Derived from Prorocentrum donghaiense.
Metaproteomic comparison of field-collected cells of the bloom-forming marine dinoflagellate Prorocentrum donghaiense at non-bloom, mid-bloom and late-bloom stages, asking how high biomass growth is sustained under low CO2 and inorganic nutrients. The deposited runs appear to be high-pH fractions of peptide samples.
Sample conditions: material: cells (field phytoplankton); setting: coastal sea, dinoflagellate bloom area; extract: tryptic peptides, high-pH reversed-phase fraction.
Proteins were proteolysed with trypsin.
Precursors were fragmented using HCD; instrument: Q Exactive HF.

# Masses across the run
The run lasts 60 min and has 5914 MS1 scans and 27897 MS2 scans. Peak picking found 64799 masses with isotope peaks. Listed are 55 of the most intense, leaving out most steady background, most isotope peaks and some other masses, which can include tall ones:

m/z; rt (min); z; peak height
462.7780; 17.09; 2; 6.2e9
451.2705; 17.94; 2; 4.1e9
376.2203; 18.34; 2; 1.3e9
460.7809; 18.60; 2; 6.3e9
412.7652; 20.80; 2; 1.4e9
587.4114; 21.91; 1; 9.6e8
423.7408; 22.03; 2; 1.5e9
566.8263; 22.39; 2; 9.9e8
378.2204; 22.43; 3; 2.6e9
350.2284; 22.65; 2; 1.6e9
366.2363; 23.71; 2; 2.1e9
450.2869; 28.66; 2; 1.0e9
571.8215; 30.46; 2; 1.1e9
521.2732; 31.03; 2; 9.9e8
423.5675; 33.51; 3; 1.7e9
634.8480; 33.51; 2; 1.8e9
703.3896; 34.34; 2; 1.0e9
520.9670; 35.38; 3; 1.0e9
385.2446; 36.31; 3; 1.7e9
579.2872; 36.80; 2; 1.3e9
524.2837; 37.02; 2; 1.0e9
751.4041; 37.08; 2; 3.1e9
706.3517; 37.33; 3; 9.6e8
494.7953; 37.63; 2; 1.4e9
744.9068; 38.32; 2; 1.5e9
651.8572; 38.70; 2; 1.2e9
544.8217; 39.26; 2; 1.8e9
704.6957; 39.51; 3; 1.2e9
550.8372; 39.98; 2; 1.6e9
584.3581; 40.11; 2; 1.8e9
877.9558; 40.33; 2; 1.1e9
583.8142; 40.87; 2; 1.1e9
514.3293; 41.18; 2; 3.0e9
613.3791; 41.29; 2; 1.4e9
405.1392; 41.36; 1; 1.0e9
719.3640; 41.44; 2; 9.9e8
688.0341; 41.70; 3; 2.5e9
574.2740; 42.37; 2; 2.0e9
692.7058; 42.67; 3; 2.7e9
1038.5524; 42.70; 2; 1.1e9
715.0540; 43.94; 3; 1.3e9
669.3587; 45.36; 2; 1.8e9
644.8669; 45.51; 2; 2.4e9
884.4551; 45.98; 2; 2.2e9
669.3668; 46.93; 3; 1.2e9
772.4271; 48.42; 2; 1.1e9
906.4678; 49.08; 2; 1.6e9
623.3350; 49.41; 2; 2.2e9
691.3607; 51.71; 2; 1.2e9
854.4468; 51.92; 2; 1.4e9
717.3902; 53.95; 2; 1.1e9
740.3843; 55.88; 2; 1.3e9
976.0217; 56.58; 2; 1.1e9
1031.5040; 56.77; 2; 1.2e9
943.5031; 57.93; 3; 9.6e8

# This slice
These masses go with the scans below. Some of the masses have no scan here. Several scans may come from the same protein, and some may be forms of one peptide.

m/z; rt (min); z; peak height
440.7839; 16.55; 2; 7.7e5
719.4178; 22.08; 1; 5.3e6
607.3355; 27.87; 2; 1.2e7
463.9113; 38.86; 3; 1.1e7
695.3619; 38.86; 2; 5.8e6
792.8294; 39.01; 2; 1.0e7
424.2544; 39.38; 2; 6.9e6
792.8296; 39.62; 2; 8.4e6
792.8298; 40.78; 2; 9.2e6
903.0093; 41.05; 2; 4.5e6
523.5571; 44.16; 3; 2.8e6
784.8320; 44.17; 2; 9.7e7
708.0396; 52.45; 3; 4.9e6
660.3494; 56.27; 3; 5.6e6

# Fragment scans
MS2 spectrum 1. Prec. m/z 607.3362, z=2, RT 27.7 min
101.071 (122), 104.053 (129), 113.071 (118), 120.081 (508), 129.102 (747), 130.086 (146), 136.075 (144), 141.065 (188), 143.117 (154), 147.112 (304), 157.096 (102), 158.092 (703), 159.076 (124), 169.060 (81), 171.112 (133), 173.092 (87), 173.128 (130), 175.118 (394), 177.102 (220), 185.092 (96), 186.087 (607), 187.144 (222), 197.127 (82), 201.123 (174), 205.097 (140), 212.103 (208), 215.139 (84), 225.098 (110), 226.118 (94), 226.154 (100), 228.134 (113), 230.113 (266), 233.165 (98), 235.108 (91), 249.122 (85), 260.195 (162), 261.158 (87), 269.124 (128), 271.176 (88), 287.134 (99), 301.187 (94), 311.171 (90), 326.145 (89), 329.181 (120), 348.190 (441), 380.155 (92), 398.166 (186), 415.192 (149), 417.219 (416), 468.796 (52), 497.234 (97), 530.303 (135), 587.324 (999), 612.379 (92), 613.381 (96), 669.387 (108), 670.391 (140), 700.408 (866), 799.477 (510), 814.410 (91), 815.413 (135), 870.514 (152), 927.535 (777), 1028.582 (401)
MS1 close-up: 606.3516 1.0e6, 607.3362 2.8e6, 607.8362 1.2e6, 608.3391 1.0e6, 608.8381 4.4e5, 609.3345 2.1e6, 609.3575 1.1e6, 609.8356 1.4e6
Proposed peptides:
* NATGAVLGIGGQR - very high
Protein: K Homology domain-containing protein (PCOR1329_LOCUS65216, A0ABN9W9C3, Prorocentrum cordatum)
Annotation: y1 +R (175.118); y4 +GGQ (417.219); y5 +I (530.303); y6 +G (587.324); y7 +L (700.408); y8 +V (799.477); y9 +A (870.514); y10 +G (927.535); y11 +T (1028.582); b2 +NA (186.087); b3 +T (287.134); b5 +GA (415.192); b2-NH3 (169.060); b3-H2O (269.124); b4-H2O (326.145); b5-NH3 (398.166); b6-NH3 (497.234); a2 (158.092); int TG-H2O (141.065); int AV-CO (143.117); int TG (159.076); int AV (171.112); int AT (173.092); int ATG-H2O (212.103); int GAV (228.134); int ATG (230.113); int TGAV (329.181); Imm-Q (101.071)

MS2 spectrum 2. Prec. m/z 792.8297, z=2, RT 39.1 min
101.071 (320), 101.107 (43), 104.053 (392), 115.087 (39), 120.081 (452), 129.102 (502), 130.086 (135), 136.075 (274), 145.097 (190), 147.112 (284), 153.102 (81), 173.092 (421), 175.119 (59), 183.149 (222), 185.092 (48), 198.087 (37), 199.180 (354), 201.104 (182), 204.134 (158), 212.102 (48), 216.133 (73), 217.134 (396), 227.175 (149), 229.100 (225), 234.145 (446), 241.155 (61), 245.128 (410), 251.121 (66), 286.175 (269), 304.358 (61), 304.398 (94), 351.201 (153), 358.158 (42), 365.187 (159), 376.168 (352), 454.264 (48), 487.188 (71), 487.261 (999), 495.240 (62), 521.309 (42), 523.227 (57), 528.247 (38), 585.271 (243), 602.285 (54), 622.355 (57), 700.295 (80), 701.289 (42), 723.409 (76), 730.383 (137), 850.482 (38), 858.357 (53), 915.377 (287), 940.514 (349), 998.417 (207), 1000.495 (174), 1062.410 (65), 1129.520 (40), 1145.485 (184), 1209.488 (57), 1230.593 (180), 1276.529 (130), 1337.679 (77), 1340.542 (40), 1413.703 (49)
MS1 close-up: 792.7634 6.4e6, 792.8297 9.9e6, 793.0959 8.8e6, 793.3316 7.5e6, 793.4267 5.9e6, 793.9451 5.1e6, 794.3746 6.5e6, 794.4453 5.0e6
Proposed peptides:
* FPMFM[+15.9949]GGTN[+0.9840]GYMSK - very high
Protein: Uncharacterized protein (PCOR1329_LOCUS85233, A0ABN9YHD5, Prorocentrum cordatum)
Annotation: y1 +K (147.112); y2 +S (234.145); y3 +M (365.187); y4 +Y (528.247); y5 +G (585.271); y6 +N[+0.9840] (700.295); y8 +GT (858.357); y9 +G (915.377); y10 +M[+15.9949] (1062.410); y11 +F (1209.488); y12 +M (1340.542); b2 +FP (245.128); b3 +M (376.168); b4 +F (523.227); y1-H2O (129.102); y1-NH3 (130.086); y2-H2O (216.133); y10-CH4SO (998.417); y11-CH4SO (1145.485); y12-CH4SO (1276.529); b3-H2O (358.158); a2 (217.134); a4 (495.240); Imm-K (101.107); Imm-M (104.053); Imm-F (120.081); Imm-Y (136.075)

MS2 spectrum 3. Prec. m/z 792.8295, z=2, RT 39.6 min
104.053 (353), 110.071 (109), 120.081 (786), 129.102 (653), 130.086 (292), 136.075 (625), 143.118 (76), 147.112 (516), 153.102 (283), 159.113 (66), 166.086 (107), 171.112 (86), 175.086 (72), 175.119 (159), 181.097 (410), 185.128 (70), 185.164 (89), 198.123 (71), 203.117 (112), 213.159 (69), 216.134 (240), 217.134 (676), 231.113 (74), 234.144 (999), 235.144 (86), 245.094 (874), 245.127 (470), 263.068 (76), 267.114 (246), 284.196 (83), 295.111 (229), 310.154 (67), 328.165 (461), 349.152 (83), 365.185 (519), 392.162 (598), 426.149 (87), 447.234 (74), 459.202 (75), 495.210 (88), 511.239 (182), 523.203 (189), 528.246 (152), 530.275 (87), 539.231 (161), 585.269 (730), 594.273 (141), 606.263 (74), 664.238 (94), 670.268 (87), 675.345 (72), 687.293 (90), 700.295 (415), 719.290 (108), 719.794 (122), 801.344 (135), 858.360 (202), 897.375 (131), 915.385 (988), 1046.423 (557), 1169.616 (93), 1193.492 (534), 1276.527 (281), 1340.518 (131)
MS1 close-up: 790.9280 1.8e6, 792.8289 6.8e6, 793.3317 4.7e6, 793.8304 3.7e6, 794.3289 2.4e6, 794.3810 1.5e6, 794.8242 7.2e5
Same precursor as scan 2. A modification may sit on another residue here, which would move the fragments between the two sites. Recurring here: that scan's y2, y3, y4, y5, y6, y8, y9 and y12.
Proposed peptides:
* FPM[+15.9949]FMGGTN[+0.9840]GYMSK - very high
Protein: Uncharacterized protein (PCOR1329_LOCUS85233, A0ABN9YHD5, Prorocentrum cordatum)
Annotation: y1 +K (147.112); y2 +S (234.144); y3 +M (365.185); y4 +Y (528.246); y5 +G (585.269); y6 +N[+0.9840] (700.295); y7 +T (801.344); y8 +G (858.360); y9 +G (915.385); y10 +M (1046.423); y11 +F (1193.492); y12 +M[+15.9949] (1340.518); y13²⁺ +P (719.290); b2 +FP (245.127); b3 +M[+15.9949] (392.162); b4 +F (539.231); b5 +M (670.268); y1-H2O (129.102); y1-NH3 (130.086); y2-H2O (216.134); y9-H2O (897.375); y12-CH4SO (1276.527); y13-CH4SO²⁺ (687.293); b3-CH4SO (328.165); a2 (217.134); a4 (511.239); int PM[+15.9949] (245.094); int M[+15.9949]F-CO (267.114); int M[+15.9949]F (295.111); int M[+15.9949]FM (426.149); int PM[+15.9949]FM (523.203); Imm-M (104.053); Imm-F (120.081); Imm-Y (136.075); y13²⁺ M+1 (719.794)

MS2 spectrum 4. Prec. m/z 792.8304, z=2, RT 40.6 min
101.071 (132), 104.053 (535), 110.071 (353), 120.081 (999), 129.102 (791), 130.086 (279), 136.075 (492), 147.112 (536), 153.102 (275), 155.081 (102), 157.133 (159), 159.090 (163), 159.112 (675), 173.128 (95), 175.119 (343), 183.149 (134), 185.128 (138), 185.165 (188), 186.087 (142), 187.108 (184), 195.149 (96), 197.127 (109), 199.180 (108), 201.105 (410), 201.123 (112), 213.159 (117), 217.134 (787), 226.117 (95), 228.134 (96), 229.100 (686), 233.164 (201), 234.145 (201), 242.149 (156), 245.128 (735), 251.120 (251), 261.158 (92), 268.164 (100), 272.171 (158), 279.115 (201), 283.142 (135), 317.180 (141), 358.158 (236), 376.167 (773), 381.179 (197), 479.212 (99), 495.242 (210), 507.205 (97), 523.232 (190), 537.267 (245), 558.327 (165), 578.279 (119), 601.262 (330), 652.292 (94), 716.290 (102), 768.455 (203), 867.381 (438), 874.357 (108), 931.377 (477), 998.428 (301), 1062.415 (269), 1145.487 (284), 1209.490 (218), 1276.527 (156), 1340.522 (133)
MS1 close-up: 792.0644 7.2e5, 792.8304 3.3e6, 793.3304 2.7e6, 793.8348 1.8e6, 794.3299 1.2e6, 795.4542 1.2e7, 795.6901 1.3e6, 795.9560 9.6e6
Same precursor as scan 2, but 2 min later. A modification may sit on another residue here, which would move the fragments between the two sites. The peaks in common include that scan's b2, b3, b4, y1, y2, y10, y11 and y12.
Proposed peptides:
* FPMFMGGTN[+0.9840]GYM[+15.9949]SK - very high
Protein: Uncharacterized protein (PCOR1329_LOCUS85233, A0ABN9YHD5, Prorocentrum cordatum)
Annotation: y1 +K (147.112); y2 +S (234.145); y3 +M[+15.9949] (381.179); y5 +GY (601.262); y6 +N[+0.9840] (716.290); y8 +GT (874.357); y9 +G (931.377); y10 +M (1062.415); y11 +F (1209.490); y12 +M (1340.522); b2 +FP (245.128); b3 +M (376.167); b4 +F (523.232); y1-H2O (129.102); y1-NH3 (130.086); y3-CH4SO (317.180); y5-CH4SO (537.267); y6-CH4SO (652.292); y9-CH4SO (867.381); y11-CH4SO (1145.487); y12-CH4SO (1276.527); b3-H2O (358.158); a2 (217.134); a4 (495.242); int PM-CO (201.105); int PM (229.100); int MF-CO (251.120); int MF (279.115); int PMFM (507.205); Imm-M (104.053); Imm-F (120.081); Imm-Y (136.075)

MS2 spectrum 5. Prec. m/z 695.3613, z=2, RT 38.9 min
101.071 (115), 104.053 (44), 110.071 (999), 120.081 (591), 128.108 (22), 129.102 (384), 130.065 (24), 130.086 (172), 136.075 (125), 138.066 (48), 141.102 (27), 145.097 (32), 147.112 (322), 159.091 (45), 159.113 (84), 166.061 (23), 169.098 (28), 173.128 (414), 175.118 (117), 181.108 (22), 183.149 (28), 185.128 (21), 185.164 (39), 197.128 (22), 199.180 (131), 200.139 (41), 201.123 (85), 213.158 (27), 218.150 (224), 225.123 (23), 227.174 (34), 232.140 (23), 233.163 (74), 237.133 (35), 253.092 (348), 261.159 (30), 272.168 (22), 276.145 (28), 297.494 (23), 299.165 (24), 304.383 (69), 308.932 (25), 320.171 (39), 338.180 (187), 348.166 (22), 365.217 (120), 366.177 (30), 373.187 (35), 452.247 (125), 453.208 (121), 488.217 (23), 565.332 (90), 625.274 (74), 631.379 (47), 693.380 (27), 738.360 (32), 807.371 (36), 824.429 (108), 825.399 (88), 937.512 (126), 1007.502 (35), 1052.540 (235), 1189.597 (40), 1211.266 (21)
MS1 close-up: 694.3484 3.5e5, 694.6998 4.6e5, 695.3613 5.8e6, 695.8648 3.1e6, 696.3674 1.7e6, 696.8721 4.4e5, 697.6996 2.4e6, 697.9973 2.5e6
Proposed peptides:
* TVHDLMQLSFAK - very high
Protein: AMP-dependent synthetase/ligase domain-containing protein (PCOR1329_LOCUS56469, A0ABN9VE97, Prorocentrum cordatum)
Annotation: y1 +K (147.112); y2 +A (218.150); y3 +F (365.217); y4 +S (452.247); y5 +L (565.332); y7 +MQ (824.429); y8 +L (937.512); y9 +D (1052.540); y10 +H (1189.597); b2 +TV (201.123); b3 +H (338.180); b4 +D (453.208); y1-H2O (129.102); y1-NH3 (130.086); y2-H2O (200.139); b3-H2O (320.171); b7-H2O (807.371); b9-H2O (1007.502); a2 (173.128); int VH (237.133); int HD (253.092); int HDL (366.177); int LMQ (373.187); int DLMQ (488.217); Imm-Q (101.071); Imm-M (104.053); Imm-H (110.071); Imm-F (120.081)

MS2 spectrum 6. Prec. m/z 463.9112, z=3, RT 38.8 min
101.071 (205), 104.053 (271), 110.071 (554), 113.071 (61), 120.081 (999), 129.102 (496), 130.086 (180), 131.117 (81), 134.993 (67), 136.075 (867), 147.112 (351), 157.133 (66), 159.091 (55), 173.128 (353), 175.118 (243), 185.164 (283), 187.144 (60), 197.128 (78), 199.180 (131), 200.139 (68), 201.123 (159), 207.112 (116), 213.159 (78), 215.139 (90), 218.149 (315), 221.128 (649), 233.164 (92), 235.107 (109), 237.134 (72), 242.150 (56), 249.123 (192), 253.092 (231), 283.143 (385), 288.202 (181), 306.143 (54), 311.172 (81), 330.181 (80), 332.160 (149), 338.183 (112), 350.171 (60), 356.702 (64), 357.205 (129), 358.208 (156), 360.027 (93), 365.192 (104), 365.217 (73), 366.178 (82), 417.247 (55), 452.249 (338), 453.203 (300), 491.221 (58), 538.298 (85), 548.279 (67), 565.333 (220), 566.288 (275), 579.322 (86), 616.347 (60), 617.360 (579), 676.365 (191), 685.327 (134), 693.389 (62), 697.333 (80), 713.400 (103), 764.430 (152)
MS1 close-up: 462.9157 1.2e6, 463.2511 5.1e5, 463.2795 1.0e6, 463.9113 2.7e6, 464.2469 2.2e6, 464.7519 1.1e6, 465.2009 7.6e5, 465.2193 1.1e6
Same neutral mass as scan 5, in a different charge state and at about the same time. Shared peaks include that scan's b2, b3, b4, y1, y2, y3, y4 and y5.
Proposed peptides:
* TVHDLMQLSFAK - very high
Protein: AMP-dependent synthetase/ligase domain-containing protein (PCOR1329_LOCUS56469, A0ABN9VE97, Prorocentrum cordatum)
Annotation: y1 +K (147.112); y2 +A (218.149); y3 +F (365.217); y4 +S (452.249); y5 +L (565.333); y6 +Q (693.389); b2 +TV (201.123); b3 +H (338.183); b4 +D (453.203); b5 +L (566.288); b6 +M (697.333); y1-H2O (129.102); y1-NH3 (130.086); y2-H2O (200.139); y6-NH3 (676.365); b5-H2O (548.279); a2 (173.128); a5 (538.298); int SFA (306.143); int HDL (366.178); Imm-Q (101.071); Imm-M (104.053); Imm-H (110.071); Imm-F (120.081)

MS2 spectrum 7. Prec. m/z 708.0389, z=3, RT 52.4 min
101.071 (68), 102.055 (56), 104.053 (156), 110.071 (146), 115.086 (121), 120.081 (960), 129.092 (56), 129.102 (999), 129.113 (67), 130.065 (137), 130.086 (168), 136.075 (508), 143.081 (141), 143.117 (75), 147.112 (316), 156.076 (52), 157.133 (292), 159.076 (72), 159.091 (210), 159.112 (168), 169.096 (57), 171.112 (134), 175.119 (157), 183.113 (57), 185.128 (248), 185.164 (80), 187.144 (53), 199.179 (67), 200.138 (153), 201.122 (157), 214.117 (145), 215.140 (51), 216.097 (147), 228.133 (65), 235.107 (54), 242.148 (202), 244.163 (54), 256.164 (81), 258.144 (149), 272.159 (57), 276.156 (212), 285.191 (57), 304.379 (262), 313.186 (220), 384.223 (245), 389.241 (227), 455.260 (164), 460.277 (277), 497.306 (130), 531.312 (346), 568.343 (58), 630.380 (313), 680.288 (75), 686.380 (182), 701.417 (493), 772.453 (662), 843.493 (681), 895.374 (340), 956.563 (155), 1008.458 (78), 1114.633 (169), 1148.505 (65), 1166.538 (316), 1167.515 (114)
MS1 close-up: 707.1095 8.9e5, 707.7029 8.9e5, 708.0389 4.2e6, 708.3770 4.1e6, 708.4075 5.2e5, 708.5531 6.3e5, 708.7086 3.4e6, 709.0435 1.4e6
Proposed peptides:
* FKSDSDTNISAIAAAVAAIEK - very high
Protein: Uncharacterized protein (PCOR1329_LOCUS36283, A0ABN9T7B2, Prorocentrum cordatum)
Annotation: y1 +K (147.112); y2 +E (276.156); y3 +I (389.241); y4 +A (460.277); y5 +A (531.312); y6 +V (630.380); y7 +A (701.417); y8 +A (772.453); y9 +A (843.493); y10 +I (956.563); y12 +SA (1114.633); b6 (680.288); b8 +TN (895.374); b9 +I (1008.458); b11 +SA (1166.538); y1-H2O (129.102); y1-NH3 (130.086); y2-H2O (258.144); b11-H2O (1148.505); int AA-CO (115.086); int AA (143.081); int AV-CO (143.117); int AI-CO (157.133); int SA (159.076); int AV (171.112); int IS-H2O (183.113); int AI (185.128); int NI-CO (200.138); int IS (201.122); int AAA (214.117); int TN (216.097); int NI (228.133); int AAV (242.148); int AIA (256.164); int ISA (272.159); int AAAV (313.186); Imm-E (102.055); Imm-F (120.081)

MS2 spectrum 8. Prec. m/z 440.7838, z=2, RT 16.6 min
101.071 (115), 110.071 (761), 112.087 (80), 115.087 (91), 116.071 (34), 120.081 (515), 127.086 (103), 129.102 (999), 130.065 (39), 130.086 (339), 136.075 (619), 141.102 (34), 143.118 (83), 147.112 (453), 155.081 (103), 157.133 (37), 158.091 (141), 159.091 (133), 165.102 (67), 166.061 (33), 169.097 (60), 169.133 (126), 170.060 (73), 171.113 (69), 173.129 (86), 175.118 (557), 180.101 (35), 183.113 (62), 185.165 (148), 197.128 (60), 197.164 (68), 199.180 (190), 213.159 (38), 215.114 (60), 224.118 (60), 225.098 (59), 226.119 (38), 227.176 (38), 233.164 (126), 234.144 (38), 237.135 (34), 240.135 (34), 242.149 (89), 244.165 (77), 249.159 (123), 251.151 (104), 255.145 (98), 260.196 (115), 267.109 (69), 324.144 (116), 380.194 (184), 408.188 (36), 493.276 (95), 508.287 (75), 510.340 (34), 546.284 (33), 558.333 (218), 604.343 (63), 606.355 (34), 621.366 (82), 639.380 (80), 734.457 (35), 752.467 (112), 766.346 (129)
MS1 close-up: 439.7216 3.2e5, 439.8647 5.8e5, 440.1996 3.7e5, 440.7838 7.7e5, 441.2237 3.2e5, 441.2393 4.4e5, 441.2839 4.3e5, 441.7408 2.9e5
Proposed peptides:
* KLEHLLK - very high
Protein: DCD domain-containing protein (PCOR1329_LOCUS24123, A0ABN9RVN8, Prorocentrum cordatum)
Annotation: y1 +K (147.112); y2 +L (260.196); y4 +HL (510.340); y5 +E (639.380); y6 +L (752.467); b4 (508.287); b5 +L (621.366); b6 +L (734.457); y1-H2O (129.102); y1-NH3 (130.086); b5-NH3 (604.343); int LEH (380.194); int LEHL (493.276); Imm-H (110.071)

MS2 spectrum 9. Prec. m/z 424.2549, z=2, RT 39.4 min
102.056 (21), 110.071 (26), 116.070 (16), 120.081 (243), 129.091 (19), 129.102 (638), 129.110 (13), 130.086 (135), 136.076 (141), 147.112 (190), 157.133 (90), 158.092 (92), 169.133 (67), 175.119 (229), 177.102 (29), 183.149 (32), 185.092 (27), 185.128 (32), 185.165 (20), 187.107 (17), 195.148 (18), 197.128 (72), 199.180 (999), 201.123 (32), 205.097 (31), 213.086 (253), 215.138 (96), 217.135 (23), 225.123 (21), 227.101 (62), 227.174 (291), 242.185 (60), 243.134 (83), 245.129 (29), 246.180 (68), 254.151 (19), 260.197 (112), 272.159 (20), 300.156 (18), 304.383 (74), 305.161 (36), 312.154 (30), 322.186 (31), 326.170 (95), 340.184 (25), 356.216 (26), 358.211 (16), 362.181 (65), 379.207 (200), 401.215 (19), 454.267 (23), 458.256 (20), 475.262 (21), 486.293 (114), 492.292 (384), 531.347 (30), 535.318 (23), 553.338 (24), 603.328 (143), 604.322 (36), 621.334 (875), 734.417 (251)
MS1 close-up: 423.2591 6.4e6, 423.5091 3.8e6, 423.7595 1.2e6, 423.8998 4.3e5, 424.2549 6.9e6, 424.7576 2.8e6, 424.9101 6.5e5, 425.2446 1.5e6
Proposed peptides:
* LLELGFR - very high
Protein: RNA helicase (PCOR1329_LOCUS53847, A0ABN9V1W5, Prorocentrum cordatum)
Annotation: y1 +R (175.119); y2 +F (322.186); y3 +G (379.207); y4 +L (492.292); y5 +E (621.334); y6 +L (734.417); b2 +LL (227.174); b3 +E (356.216); y1-NH3 (158.092); y2-NH3 (305.161); y3-NH3 (362.181); y4-NH3 (475.262); y5-H2O (603.328); a2 (199.180); int GF-CO (177.102); int GF (205.097); int LE-CO (215.138); int LE-H2O (225.123); int LE (243.134); int ELG (300.156); Imm-E (102.056); Imm-F (120.081)

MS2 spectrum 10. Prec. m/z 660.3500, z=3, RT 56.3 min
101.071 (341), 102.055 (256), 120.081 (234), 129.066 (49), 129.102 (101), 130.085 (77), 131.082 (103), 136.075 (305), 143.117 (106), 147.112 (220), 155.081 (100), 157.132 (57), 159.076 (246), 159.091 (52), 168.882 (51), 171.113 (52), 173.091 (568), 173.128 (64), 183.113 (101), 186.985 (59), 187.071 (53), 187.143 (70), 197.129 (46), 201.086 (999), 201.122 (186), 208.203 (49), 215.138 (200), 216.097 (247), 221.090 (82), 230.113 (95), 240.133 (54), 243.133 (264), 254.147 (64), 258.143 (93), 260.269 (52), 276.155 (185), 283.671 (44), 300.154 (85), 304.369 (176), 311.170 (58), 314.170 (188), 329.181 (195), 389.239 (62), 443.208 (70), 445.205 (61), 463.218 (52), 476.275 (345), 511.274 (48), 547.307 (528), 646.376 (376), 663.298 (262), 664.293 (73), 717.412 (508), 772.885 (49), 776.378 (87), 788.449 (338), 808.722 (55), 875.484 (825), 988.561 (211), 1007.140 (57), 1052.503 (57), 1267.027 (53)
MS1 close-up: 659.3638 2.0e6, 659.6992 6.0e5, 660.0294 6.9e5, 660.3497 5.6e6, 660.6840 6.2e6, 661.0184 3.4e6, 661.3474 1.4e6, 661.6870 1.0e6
Proposed peptides: unknown

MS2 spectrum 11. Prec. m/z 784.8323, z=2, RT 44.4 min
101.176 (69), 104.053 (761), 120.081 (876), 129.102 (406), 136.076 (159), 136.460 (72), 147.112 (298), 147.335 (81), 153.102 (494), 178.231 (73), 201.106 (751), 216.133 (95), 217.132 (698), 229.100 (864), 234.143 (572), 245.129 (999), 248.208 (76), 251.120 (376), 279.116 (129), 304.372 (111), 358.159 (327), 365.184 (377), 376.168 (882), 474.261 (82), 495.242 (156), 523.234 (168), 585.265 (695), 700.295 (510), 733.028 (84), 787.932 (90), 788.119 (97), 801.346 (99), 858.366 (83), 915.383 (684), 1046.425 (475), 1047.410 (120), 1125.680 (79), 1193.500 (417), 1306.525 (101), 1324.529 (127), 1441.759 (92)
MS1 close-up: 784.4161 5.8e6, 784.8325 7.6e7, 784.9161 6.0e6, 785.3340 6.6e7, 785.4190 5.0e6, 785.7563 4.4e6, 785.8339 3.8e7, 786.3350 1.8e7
Relative to scan 3, this peptide measures about 15.99 Da lighter. The peaks in common include scan 3's y3, y5, y6, y7, y8, y9, y10 and y11. Shifted by that mass: scan 3's b3 to 376.168, b4 to 523.234, y12 to 1324.529.
Proposed peptides:
* FPMFMGGTN[+0.9840]GYMSK - very high
Protein: Uncharacterized protein (PCOR1329_LOCUS85233, A0ABN9YHD5, Prorocentrum cordatum)
Annotation: y1 +K (147.112); y2 +S (234.143); y3 +M (365.184); y5 +GY (585.265); y6 +N[+0.9840] (700.295); y7 +T (801.346); y8 +G (858.366); y9 +G (915.383); y10 +M (1046.425); y11 +F (1193.500); y12 +M (1324.529); b2 +FP (245.129); b3 +M (376.168); b4 +F (523.234); y1-H2O (129.102); y2-H2O (216.133); y12-H2O (1306.525); b3-H2O (358.159); a2 (217.132); a4 (495.242); int PM-CO (201.106); int PM (229.100); int MF-CO (251.120); int MF (279.116); Imm-M (104.053); Imm-F (120.081); Imm-Y (136.076)

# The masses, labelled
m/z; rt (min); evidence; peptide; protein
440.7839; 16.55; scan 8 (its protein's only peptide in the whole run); KLEHLLK; DCD domain-containing protein (A0ABN9RVN8) (rests on one peptide)
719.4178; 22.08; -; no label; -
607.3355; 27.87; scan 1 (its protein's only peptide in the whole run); NATGAVLGIGGQR; K Homology domain-containing protein (A0ABN9W9C3) (rests on one peptide)
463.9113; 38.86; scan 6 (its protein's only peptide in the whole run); TVHDLMQLSFAK; AMP-dependent synthetase/ligase domain-containing protein (A0ABN9VE97) (rests on one peptide)
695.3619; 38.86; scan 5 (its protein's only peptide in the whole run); TVHDLMQLSFAK; AMP-dependent synthetase/ligase domain-containing protein (A0ABN9VE97) (rests on one peptide)
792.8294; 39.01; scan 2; FPMFM[+15.9949]GGTN[+0.9840]GYMSK; Uncharacterized protein (A0ABN9YHD5)
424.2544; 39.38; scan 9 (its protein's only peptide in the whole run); LLELGFR; RNA helicase (A0ABN9V1W5) (rests on one peptide)
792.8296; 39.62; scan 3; FPM[+15.9949]FMGGTN[+0.9840]GYMSK; Uncharacterized protein (A0ABN9YHD5)
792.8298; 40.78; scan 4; FPMFMGGTN[+0.9840]GYM[+15.9949]SK; Uncharacterized protein (A0ABN9YHD5)
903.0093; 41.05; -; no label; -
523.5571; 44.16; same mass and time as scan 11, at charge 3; FPMFMGGTN[+0.9840]GYMSK; Uncharacterized protein (A0ABN9YHD5)
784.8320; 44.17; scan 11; FPMFMGGTN[+0.9840]GYMSK; Uncharacterized protein (A0ABN9YHD5)
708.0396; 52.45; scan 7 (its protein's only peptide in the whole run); FKSDSDTNISAIAAAVAAIEK; Uncharacterized protein (A0ABN9T7B2) (rests on one peptide)
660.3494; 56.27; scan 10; no label; -